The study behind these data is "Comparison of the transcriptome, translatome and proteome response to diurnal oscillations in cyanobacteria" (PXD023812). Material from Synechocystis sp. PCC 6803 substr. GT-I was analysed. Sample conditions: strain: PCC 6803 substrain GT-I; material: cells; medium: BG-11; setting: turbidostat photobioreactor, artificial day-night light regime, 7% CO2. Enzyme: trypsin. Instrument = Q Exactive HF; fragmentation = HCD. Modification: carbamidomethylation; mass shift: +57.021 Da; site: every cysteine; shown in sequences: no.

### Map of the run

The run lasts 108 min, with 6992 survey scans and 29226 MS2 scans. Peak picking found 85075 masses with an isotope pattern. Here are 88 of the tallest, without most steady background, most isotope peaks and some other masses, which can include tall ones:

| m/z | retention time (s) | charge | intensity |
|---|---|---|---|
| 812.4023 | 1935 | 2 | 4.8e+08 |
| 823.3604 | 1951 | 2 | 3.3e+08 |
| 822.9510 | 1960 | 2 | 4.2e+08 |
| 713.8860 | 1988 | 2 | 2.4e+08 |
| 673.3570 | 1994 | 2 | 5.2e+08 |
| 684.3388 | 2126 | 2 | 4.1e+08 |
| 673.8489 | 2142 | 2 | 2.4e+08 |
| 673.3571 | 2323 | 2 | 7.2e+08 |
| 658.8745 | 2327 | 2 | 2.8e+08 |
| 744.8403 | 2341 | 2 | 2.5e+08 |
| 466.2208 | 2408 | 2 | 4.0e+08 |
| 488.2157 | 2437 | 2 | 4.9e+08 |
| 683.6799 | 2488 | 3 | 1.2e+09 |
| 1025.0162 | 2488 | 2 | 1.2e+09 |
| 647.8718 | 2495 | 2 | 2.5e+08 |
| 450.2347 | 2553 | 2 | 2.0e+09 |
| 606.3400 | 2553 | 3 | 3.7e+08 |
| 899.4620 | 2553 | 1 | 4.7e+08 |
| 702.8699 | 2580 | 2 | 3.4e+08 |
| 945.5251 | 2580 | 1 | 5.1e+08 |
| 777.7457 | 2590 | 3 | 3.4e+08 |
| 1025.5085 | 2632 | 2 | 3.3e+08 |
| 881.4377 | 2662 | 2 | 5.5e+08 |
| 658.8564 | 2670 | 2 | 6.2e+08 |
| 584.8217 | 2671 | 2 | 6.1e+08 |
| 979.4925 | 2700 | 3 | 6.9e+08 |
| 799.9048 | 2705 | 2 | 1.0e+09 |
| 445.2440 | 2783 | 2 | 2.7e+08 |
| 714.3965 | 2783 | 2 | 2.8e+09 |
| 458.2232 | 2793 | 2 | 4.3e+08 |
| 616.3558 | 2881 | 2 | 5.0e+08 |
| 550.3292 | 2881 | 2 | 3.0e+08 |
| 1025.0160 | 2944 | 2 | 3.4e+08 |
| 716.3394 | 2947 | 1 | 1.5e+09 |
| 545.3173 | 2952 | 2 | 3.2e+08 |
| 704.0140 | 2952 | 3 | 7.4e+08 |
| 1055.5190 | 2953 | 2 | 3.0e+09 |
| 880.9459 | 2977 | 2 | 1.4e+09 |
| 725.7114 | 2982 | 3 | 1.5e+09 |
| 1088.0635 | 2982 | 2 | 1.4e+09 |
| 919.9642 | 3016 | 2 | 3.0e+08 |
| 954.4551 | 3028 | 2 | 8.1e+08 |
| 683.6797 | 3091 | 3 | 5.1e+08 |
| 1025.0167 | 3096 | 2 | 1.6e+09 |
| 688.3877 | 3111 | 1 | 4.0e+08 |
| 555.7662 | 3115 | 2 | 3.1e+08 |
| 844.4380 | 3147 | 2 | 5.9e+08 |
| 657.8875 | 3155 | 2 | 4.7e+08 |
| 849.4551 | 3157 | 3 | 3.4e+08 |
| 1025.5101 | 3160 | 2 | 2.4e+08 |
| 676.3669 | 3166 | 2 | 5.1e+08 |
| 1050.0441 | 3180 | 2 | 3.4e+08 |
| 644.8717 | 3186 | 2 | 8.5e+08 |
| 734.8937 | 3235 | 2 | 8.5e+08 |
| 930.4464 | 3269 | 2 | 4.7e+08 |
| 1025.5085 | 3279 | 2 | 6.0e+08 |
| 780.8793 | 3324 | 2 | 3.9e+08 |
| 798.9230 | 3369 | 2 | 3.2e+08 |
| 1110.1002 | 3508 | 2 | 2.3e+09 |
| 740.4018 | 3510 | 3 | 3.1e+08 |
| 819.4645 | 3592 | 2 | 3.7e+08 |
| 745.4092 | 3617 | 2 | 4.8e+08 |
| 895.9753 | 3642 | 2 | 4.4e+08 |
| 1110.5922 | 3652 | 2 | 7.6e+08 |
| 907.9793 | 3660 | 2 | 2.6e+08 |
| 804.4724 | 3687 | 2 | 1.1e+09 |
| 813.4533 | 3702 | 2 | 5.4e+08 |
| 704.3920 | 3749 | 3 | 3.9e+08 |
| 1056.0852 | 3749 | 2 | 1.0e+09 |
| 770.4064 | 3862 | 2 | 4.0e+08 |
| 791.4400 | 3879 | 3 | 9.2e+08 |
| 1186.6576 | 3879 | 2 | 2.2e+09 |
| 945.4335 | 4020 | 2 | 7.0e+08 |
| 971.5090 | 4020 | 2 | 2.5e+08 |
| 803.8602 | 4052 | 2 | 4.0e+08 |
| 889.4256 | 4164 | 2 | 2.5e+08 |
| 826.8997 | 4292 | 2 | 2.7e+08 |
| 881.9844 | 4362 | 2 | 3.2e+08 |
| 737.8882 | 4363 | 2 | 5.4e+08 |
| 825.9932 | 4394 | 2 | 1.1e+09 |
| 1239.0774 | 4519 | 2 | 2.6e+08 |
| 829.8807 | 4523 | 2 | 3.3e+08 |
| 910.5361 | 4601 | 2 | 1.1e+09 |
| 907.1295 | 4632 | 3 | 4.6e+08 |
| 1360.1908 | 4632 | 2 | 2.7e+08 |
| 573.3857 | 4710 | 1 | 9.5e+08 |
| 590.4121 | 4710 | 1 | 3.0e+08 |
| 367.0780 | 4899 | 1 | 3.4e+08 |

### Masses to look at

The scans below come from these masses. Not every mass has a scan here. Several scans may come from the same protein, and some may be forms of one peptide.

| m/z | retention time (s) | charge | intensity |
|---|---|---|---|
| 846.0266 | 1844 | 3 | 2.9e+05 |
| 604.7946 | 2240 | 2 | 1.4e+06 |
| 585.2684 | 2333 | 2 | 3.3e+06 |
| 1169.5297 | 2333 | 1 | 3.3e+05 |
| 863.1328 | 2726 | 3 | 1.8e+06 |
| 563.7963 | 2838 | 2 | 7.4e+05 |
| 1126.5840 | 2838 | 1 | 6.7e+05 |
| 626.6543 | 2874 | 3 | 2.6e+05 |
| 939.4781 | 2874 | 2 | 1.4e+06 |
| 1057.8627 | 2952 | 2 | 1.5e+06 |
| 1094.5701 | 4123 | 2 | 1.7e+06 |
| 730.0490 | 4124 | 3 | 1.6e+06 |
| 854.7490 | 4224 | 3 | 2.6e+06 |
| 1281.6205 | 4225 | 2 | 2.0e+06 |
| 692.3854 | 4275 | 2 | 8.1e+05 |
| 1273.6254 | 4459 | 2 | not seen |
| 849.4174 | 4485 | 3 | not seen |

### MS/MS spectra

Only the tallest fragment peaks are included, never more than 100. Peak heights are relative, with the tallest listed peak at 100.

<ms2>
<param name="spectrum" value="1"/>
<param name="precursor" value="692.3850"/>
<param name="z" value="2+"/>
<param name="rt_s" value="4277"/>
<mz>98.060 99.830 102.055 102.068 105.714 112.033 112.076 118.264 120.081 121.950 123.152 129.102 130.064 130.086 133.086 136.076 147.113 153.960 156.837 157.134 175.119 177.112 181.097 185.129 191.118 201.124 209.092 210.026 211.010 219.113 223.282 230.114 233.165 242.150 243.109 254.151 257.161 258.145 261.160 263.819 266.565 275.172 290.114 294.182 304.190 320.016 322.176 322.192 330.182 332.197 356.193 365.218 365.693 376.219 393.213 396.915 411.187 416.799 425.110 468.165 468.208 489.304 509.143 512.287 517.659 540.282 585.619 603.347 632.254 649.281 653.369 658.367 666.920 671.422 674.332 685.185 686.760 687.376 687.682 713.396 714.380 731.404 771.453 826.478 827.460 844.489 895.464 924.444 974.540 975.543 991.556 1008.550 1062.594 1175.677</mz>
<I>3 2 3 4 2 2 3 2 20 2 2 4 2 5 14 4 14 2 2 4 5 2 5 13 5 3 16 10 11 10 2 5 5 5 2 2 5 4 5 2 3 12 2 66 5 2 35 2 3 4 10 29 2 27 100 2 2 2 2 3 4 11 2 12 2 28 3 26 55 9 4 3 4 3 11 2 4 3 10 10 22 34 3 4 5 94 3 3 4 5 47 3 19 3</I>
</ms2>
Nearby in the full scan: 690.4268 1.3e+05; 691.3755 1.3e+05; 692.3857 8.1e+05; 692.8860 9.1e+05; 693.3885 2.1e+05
Peak assignments:
147.113,y1
275.172,y2
376.219,y3
489.304,y4
603.347,y5
731.404,y6
844.489,y7
991.556,y8
1062.594,y9
1175.677,y10
209.092,b2
322.176,b3
393.213,b4
540.282,b5
653.369,b6
895.464,b8
1008.550,b9
129.102,y1-H2O
130.086,y1-NH3
257.161,y2-H2O
258.145,y2-NH3
713.396,y6-H2O
714.380,y6-NH3
826.478,y7-H2O
827.460,y7-NH3
974.540,y8-NH3
181.097,a2
294.182,a3
365.218,a4
512.287,a5
157.134,internal IA-CO
185.129,internal IA
191.118,internal AF-CO
219.113,internal AF
230.114,internal TQ
233.165,internal FL-CO
242.150,internal LQ
243.109,internal QN
261.160,internal FL
332.197,internal IAF
356.193,internal LQN
120.081,imm F
First choice: [-17.0265]-QPIAFLQNLTQK
Confidence: 0.99

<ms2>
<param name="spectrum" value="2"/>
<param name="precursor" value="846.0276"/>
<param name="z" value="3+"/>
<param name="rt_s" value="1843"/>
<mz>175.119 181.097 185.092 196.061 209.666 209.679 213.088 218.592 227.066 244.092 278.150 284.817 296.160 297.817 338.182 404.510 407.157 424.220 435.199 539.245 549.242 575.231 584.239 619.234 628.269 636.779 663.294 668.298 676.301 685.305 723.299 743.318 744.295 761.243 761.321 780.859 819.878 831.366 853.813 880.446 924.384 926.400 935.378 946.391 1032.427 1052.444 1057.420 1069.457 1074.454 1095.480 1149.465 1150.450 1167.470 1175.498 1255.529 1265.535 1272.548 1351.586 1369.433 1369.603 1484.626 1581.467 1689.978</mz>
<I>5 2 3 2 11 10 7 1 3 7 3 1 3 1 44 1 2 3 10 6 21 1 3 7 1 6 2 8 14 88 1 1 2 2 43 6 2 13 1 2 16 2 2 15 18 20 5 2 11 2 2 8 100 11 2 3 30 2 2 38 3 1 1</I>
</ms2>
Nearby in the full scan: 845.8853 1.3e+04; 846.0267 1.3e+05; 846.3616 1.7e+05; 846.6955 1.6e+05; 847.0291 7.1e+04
Peak assignments:
175.119,y1
338.182,y2
668.298,y5
831.366,y6
946.391,y7
1074.454,y8
1175.498,y9
1272.548,y10
636.779,y10^2+
1369.603,y11
685.305,y11^2+
1484.626,y12
435.199,b3
549.242,b4
761.321,b6
924.384,b7
1052.444,b8
1167.470,b9
584.239,b9^2+
218.592,y3-NH3^2+
1057.420,y8-NH3
1255.529,y10-NH3
628.269,y10-NH3^2+
1351.586,y11-H2O
676.301,y11-H2O^2+
743.318,b6-H2O
744.295,b6-NH3
1149.465,b9-H2O
1150.450,b9-NH3
575.231,b9-H2O^2+
723.299,b12-NH3^2+
185.092,internal PD-CO
213.088,internal PD
244.092,internal QD
278.150,internal PPT-H2O
296.160,internal PPT
407.157,internal DYQ
424.220,internal PPTQ
539.245,internal PPTQD
619.234,internal PDYQD
First choice: RYDNPDYQDPPTQDYSQDYR
Confidence: 0.99

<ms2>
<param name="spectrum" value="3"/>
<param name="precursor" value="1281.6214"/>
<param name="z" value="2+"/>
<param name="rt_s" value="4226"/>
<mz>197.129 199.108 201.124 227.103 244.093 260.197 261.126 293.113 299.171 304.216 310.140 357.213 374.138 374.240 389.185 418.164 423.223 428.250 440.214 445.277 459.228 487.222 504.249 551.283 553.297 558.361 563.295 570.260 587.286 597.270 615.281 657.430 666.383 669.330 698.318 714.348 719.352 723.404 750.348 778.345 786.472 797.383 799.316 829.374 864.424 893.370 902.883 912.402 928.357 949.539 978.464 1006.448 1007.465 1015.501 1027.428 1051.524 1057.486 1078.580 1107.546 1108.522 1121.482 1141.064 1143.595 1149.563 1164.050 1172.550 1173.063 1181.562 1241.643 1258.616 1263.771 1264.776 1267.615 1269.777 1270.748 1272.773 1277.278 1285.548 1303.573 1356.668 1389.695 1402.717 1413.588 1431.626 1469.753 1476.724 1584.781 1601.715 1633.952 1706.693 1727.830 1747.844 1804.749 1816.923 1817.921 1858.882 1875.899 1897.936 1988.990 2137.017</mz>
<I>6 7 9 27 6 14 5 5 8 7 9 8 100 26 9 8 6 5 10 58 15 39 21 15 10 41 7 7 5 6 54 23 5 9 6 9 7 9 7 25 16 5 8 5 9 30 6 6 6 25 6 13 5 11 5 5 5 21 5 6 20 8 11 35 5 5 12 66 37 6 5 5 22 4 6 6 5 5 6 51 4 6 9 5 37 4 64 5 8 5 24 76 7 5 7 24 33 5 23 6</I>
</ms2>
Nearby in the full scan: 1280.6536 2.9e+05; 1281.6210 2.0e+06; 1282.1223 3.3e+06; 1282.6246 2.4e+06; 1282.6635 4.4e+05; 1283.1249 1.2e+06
Peak assignments:
260.197,y2
374.240,y3
445.277,y4
558.361,y5
657.430,y6
786.472,y7
949.539,y8
1078.580,y9
1241.643,y10
1356.668,y11
1469.753,y12
1584.781,y13
1747.844,y14
1875.899,y15
1988.990,y16
1181.562,y19^2+
201.124,b2
978.464,b8
357.213,y3-NH3
428.250,y4-NH3
1858.882,y15-NH3
1149.563,y19-CH4SO^2+
1172.550,y19-H2O^2+
669.330,b6-H2O
797.383,b7-H2O
197.129,internal VP
199.108,internal PE-CO
227.103,internal PE
261.126,internal M[+15.9949]L
293.113,internal YE
299.171,internal IAN
374.138,internal PEM[+15.9949]
389.185,internal M[+15.9949]LQ
487.222,internal PEM[+15.9949]L
615.281,internal PEM[+15.9949]LQ
778.345,internal PEM[+15.9949]LQY
First choice: TVPEM[+15.9949]LQYDLDYEYEVIANLK
Confidence: 0.99

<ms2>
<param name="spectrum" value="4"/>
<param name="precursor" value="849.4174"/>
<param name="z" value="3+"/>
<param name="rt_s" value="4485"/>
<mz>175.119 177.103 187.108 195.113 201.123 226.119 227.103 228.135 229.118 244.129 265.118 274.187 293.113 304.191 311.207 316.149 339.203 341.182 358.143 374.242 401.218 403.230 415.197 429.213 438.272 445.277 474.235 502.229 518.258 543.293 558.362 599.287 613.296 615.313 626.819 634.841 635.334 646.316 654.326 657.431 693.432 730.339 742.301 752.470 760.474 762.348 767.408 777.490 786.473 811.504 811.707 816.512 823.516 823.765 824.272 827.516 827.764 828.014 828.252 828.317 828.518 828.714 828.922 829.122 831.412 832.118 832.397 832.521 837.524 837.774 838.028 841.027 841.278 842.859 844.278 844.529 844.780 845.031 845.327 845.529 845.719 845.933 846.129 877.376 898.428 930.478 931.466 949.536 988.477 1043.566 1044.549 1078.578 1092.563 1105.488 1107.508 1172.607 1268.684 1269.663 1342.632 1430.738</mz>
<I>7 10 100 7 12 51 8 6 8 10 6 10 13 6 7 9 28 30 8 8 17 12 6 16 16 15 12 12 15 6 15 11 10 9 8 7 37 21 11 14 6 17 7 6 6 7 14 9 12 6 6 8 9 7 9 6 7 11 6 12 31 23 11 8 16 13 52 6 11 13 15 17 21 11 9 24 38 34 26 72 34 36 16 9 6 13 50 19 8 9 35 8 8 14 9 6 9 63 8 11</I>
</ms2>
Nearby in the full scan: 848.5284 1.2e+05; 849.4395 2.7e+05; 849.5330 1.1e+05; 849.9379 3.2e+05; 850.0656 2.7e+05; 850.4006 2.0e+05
Relative to scan 3, the neutral mass is about 16.00 Da lighter. The peaks in common include scan 3's b2, y3, y4, y5, y6, y7, y8 and y9.
Peak assignments:
374.242,y3
445.277,y4
558.362,y5
657.431,y6
786.473,y7
949.536,y8
1078.578,y9
201.123,b2
First choice: TVPEMLQYDLDYEYEVIANLK
Confidence: 0.90

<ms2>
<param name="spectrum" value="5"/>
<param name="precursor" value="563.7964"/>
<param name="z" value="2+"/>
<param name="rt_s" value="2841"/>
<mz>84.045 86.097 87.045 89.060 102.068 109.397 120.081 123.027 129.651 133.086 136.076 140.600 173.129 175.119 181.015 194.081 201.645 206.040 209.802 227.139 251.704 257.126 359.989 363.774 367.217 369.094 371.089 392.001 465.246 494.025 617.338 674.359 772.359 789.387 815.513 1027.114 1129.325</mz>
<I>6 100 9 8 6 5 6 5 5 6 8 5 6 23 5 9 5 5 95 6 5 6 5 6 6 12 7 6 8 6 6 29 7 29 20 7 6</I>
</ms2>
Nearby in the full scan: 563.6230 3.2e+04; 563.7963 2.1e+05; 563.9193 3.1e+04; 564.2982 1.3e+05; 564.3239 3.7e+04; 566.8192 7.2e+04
Peak assignments:
175.119,y1
617.338,y5
674.359,y6
789.387,y7
772.359,y7-NH3
84.045,a1
86.097,imm L/I
First choice: [-17.0265]-QLLDGNQSLR
Confidence: 0.90

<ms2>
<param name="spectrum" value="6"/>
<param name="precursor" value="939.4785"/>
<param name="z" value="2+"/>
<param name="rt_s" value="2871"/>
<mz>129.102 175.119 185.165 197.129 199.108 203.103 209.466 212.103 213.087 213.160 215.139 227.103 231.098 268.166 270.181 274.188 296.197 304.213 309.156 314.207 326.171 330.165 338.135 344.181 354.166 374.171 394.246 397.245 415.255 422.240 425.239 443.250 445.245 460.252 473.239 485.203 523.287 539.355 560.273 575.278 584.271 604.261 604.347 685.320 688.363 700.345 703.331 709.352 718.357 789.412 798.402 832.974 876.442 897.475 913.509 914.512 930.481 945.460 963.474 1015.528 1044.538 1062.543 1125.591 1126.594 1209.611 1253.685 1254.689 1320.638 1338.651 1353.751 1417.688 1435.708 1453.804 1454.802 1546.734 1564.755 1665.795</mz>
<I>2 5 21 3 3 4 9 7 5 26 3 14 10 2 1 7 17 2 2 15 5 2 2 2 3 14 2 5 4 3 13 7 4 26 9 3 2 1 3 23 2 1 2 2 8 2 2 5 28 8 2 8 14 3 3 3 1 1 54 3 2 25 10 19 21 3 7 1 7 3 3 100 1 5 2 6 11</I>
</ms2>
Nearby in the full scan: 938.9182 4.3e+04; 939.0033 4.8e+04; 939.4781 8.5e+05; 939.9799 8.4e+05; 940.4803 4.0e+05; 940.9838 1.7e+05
Peak assignments:
175.119,y1
274.188,y2
460.252,y4
575.278,y5
688.363,y6
789.412,y7
876.442,y8
963.474,y9
1062.543,y10
1209.611,y11
1338.651,y12
1435.708,y13
718.357,y13^2+
1564.755,y14
1665.795,y15
213.160,b2
314.207,b3
443.250,b4
945.460,y9-H2O
473.239,y9-H2O^2+
1044.538,y10-H2O
1320.638,y12-H2O
1417.688,y13-H2O
709.352,y13-H2O^2+
1546.734,y14-H2O
296.197,b3-H2O
425.239,b4-H2O
798.402,b7-H2O
897.475,b8-H2O
185.165,a2
415.255,a4
930.481,precursor-H2O^2+
197.129,internal LT-H2O
199.108,internal EP-CO
203.103,internal TE-CO
213.087,internal TE-H2O
215.139,internal LT
227.103,internal EP
231.098,internal TE
326.171,internal LTE-H2O
330.165,internal TIN[+0.9840]
344.181,internal LTE
374.171,internal PEF
560.273,internal PEFVS
First choice: VLTEPEFVSSTIN[+0.9840]GEVR
Confidence: 0.99

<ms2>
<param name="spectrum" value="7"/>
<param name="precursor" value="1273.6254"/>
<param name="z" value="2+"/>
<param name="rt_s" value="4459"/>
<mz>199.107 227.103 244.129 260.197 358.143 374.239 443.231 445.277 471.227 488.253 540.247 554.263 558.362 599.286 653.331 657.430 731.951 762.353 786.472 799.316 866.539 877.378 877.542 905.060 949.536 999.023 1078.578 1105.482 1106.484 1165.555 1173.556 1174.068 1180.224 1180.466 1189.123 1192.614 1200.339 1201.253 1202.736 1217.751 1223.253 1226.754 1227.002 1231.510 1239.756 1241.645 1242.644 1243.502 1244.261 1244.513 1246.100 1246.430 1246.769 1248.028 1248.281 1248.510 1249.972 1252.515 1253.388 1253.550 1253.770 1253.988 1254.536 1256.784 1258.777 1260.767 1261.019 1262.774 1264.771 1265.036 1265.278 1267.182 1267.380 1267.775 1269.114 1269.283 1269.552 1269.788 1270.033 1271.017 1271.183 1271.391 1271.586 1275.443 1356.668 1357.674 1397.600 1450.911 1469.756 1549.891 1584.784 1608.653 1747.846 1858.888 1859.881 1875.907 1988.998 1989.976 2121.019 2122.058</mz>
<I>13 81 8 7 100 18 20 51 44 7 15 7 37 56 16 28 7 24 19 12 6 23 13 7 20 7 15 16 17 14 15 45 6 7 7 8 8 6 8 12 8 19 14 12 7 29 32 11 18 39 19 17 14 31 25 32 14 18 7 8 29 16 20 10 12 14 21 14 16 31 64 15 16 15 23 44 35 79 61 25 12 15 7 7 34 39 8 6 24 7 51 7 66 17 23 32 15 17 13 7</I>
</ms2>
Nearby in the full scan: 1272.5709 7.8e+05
The same neutral mass as scan 4, in a different charge state and at about the same time. The peaks in common include scan 4's y3, y4, y5, y6, y7, y8 and y9.
Peak assignments:
260.197,y2
374.239,y3
445.277,y4
558.362,y5
657.430,y6
786.472,y7
949.536,y8
1078.578,y9
1241.645,y10
1356.668,y11
1469.756,y12
1584.784,y13
1747.846,y14
1875.907,y15
1988.998,y16
1173.556,y19^2+
1858.888,y15-NH3
540.247,b5-H2O
653.331,b6-H2O
358.143,internal PEM
471.227,internal PEML
599.286,internal PEMLQ
762.353,internal PEMLQY
1242.644,y10 13C
1357.674,y11 13C
1859.881,y15-NH3 13C
First choice: TVPEMLQYDLDYEYEVIANLK
Confidence: 0.99

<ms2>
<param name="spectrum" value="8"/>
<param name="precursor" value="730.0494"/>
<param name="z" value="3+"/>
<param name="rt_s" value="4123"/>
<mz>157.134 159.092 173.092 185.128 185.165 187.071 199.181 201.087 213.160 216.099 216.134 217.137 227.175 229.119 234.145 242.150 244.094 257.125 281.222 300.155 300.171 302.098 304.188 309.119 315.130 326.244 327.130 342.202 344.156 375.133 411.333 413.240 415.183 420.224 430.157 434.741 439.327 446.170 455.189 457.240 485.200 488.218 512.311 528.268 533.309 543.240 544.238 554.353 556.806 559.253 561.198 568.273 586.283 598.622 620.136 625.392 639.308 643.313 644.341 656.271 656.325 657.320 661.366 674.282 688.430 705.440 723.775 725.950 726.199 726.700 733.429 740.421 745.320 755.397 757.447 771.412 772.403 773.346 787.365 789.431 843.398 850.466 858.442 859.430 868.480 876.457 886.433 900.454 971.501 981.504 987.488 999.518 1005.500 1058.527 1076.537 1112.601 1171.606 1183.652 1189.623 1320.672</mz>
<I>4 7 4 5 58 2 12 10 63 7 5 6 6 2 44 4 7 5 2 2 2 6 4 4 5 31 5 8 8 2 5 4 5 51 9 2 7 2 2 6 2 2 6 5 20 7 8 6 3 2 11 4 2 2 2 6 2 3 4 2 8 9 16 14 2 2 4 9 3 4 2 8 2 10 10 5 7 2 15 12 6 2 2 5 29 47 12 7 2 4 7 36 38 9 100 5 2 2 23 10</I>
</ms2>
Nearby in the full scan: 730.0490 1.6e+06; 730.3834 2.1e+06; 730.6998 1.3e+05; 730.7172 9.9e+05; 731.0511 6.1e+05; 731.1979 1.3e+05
Peak assignments:
234.145,y2
420.224,y3
533.309,y4
661.366,y5
789.431,y6
876.457,y7
1005.500,y8
1076.537,y9
1189.623,y10
1320.672,y11
213.160,b2
326.244,b3
439.327,b4
554.353,b5
625.392,b6
740.421,b7
868.480,b8
999.518,b9
1112.601,b10
216.134,y2-H2O
644.341,y5-NH3
771.412,y6-H2O
772.403,y6-NH3
858.442,y7-H2O
859.430,y7-NH3
987.488,y8-H2O
1058.527,y9-H2O
1171.606,y10-H2O
850.466,b8-H2O
981.504,b9-H2O
185.165,a2
411.333,a4
157.134,internal IA-CO
173.092,internal AE-CO
185.128,internal IA
187.071,internal DA
199.181,internal LI-CO
201.087,internal AE
216.099,internal SQ
227.175,internal LI
229.119,internal ID
242.150,internal QL
244.094,internal DQ
257.125,internal QQ
300.155,internal IDA
300.171,internal LW
302.098,internal DAD
315.130,internal ADQ
342.202,internal LID
344.156,internal SQQ
375.133,internal DQM
413.240,internal LIDA
415.183,internal IDAD
430.157,internal DADQ
446.170,internal ADQM
457.240,internal SQQL
488.218,internal DQMI
159.092,imm W
First choice: LVLIDADQMIAESQQLWSK
Confidence: 0.99

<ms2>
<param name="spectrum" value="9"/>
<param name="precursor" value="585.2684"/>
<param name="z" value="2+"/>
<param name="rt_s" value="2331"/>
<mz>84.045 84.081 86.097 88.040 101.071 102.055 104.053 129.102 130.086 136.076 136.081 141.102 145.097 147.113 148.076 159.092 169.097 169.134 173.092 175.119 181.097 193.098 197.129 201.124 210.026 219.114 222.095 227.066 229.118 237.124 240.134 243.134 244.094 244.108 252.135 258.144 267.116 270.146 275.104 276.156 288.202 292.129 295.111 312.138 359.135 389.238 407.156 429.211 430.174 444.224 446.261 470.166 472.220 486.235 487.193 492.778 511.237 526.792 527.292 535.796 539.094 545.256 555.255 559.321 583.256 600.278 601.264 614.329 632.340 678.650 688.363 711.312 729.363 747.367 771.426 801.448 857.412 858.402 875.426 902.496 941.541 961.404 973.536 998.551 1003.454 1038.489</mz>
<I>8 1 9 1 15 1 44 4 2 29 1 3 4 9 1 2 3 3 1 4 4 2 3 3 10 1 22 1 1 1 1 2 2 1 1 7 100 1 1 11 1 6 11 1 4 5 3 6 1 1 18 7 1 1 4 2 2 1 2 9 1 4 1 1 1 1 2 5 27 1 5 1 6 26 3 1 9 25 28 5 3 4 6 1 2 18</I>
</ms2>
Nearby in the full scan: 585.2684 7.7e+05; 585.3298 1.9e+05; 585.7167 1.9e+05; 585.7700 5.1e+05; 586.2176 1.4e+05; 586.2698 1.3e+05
Peak assignments:
147.113,y1
276.156,y2
389.238,y3
446.261,y4
632.340,y5
747.367,y6
875.426,y7
1038.489,y8
295.111,b2
129.102,y1-H2O
130.086,y1-NH3
258.144,y2-H2O
614.329,y5-H2O
729.363,y6-H2O
857.412,y7-H2O
858.402,y7-NH3
429.211,y7-H2O^2+
511.237,y8-NH3^2+
267.116,a2
243.134,internal LE
244.094,internal QD
244.108,internal WG
292.129,internal YQ
359.135,internal DWG
407.156,internal YQD
430.174,internal QDW
472.220,internal DWGL
486.235,internal WGLE
487.193,internal QDWG
84.045,imm E-H2O
84.081,imm K-NH3
86.097,imm L/I
88.040,imm D
101.071,imm Q
102.055,imm E
104.053,imm M
136.076,imm Y
159.092,imm W
First choice: MYQDWGLEK
Confidence: 0.99
Probable second peptide in the scan: VPATIEEIAAR, charge 2, m/z 585.33; its peaks: y1 175.119, b2 197.129, y5 559.321, y6 688.363, y7 801.448, y8 902.496, y9 973.536

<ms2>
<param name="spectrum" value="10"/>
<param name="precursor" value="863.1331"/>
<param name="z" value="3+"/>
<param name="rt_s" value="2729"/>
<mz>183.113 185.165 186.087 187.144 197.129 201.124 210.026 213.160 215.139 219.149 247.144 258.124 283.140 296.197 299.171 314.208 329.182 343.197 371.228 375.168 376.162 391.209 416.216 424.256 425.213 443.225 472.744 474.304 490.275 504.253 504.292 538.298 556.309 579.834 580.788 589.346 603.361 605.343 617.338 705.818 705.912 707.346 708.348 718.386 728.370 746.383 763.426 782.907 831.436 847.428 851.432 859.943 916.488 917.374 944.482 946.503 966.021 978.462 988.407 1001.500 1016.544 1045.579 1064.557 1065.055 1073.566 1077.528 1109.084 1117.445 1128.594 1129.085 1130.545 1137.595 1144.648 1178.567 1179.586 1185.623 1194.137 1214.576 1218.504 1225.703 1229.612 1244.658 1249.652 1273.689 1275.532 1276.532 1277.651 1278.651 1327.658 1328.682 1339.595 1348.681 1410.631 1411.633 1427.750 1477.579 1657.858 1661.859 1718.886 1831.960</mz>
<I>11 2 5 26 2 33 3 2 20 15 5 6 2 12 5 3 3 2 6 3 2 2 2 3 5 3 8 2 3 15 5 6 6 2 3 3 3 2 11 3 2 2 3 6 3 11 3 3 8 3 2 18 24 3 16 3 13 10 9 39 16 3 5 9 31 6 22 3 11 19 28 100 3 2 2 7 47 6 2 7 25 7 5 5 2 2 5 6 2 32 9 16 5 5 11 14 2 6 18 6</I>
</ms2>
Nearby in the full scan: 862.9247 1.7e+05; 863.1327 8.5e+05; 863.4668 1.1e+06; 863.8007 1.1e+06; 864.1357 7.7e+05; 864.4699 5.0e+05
Peak assignments:
504.253,y5
617.338,y6
746.383,y7
847.428,y8
944.482,y9
472.744,y9^2+
1001.500,y10
1130.545,y11
1229.612,y12
1328.682,y13
1427.750,y14
782.907,y15^2+
1661.859,y16
831.436,y16^2+
1718.886,y17
859.943,y17^2+
1831.960,y18
916.488,y18^2+
966.021,y19^2+
1016.544,y20^2+
1073.566,y21^2+
1109.084,y22^2+
1137.595,y23^2+
1194.137,y24^2+
1244.658,y25^2+
201.124,b2
314.208,b3
371.228,b4
556.309,b6
728.370,y7-H2O
851.432,y17-NH3^2+
1064.557,y21-H2O^2+
1065.055,y21-NH3^2+
1128.594,y23-H2O^2+
1129.085,y23-NH3^2+
1185.623,y24-NH3^2+
183.113,b2-H2O
296.197,b3-H2O
424.256,b5-H2O
538.298,b6-H2O
185.165,internal VI-CO
186.087,internal AN
187.144,internal TI-CO
197.129,internal TI-H2O
213.160,internal VI
215.139,internal TI
329.182,internal IGTG
343.197,internal TIGA
391.209,internal GPHV
First choice: VTIGANTVIGPHVVVEGPTEIGTGNR
Confidence: 0.99

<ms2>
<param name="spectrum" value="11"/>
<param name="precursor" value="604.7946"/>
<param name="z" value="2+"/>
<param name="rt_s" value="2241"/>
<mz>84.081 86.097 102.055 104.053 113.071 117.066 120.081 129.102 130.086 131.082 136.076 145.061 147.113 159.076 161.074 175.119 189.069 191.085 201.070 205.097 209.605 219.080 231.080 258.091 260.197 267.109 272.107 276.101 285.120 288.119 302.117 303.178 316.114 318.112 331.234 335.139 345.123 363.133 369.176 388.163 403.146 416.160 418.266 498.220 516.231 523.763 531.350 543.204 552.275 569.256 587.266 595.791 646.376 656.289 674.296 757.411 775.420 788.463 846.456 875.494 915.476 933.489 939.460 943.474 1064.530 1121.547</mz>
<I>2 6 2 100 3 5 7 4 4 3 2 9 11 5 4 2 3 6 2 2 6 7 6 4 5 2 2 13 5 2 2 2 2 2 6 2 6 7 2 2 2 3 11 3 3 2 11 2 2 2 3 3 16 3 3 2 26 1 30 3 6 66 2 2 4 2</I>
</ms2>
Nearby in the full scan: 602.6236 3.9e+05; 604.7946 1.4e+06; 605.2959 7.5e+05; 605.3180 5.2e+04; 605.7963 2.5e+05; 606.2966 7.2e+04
Peak assignments:
147.113,y1
260.197,y2
331.234,y3
418.266,y4
531.350,y5
646.376,y6
775.420,y7
846.456,y8
933.489,y9
1064.530,y10
1121.547,y11
145.061,b2
276.101,b3
363.133,b4
129.102,y1-H2O
130.086,y1-NH3
757.411,y7-H2O
915.476,y9-H2O
523.763,y10-H2O^2+
552.275,y11-H2O^2+
258.091,b3-H2O
345.123,b4-H2O
416.160,b5-H2O
117.066,a2
335.139,a4
595.791,precursor-H2O^2+
131.082,internal SA-CO
159.076,internal SA
161.074,internal GM-CO
189.069,internal GM
191.085,internal MS-CO
201.070,internal MS-H2O
219.080,internal MS
288.119,internal SAE
316.114,internal AED
403.146,internal SAED
84.081,imm K-NH3
86.097,imm L/I
102.055,imm E
104.053,imm M
First choice: SGMSAEDLSALK
Confidence: 0.99

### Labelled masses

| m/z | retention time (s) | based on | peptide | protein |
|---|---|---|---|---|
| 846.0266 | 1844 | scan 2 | RYDNPDYQDPPTQDYSQDYR | Sll0497 protein (Q55492) |
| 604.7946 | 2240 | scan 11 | SGMSAEDLSALK | lpxA |
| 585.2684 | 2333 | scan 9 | MYQDWGLEK | bfrA |
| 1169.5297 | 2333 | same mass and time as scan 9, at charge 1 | MYQDWGLEK | bfrA |
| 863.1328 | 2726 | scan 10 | VTIGANTVIGPHVVVEGPTEIGTGNR | lpxA |
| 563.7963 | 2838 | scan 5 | [-17.0265]-QLLDGNQSLR | PatA subfamily (Q55448) |
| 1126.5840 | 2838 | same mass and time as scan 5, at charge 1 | [-17.0265]-QLLDGNQSLR | PatA subfamily (Q55448) |
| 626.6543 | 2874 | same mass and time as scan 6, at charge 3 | VLTEPEFVSSTIN[+0.9840]GEVR | Sll0606 protein (Q55723) |
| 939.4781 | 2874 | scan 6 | VLTEPEFVSSTIN[+0.9840]GEVR | Sll0606 protein (Q55723) |
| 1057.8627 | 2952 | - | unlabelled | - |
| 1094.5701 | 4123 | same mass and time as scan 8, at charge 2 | LVLIDADQMIAESQQLWSK | PatA subfamily (Q55448) |
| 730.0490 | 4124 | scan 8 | LVLIDADQMIAESQQLWSK | PatA subfamily (Q55448) |
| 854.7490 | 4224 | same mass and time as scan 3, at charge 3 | TVPEM[+15.9949]LQYDLDYEYEVIANLK | bfrA |
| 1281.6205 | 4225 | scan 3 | TVPEM[+15.9949]LQYDLDYEYEVIANLK | bfrA |
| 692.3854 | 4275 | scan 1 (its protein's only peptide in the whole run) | [-17.0265]-QPIAFLQNLTQK | Sll1233 protein (P74011) (rests on one peptide) |
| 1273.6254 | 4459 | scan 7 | TVPEMLQYDLDYEYEVIANLK | bfrA |
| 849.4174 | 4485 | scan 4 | TVPEMLQYDLDYEYEVIANLK | bfrA |

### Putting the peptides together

- Scans 3, 4, 7 and 9: 2 peptides of Bacterial ferritin (bfrA, P24602). These scans cover residues 31-39 and 82-102 of its 156 residues.
- Scans 5 and 8: 2 peptides of PatA subfamily (sll0038, Q55448). These scans cover residues 157-175 and 212-221 of its 402 residues.
- Scans 10 and 11: 2 peptides of Acyl-[acyl-carrier-protein]--UDP-N-acetylglucosamine O-acyltransferase (lpxA, Q55746). These scans cover residues 44-69 and 212-223 of its 276 residues.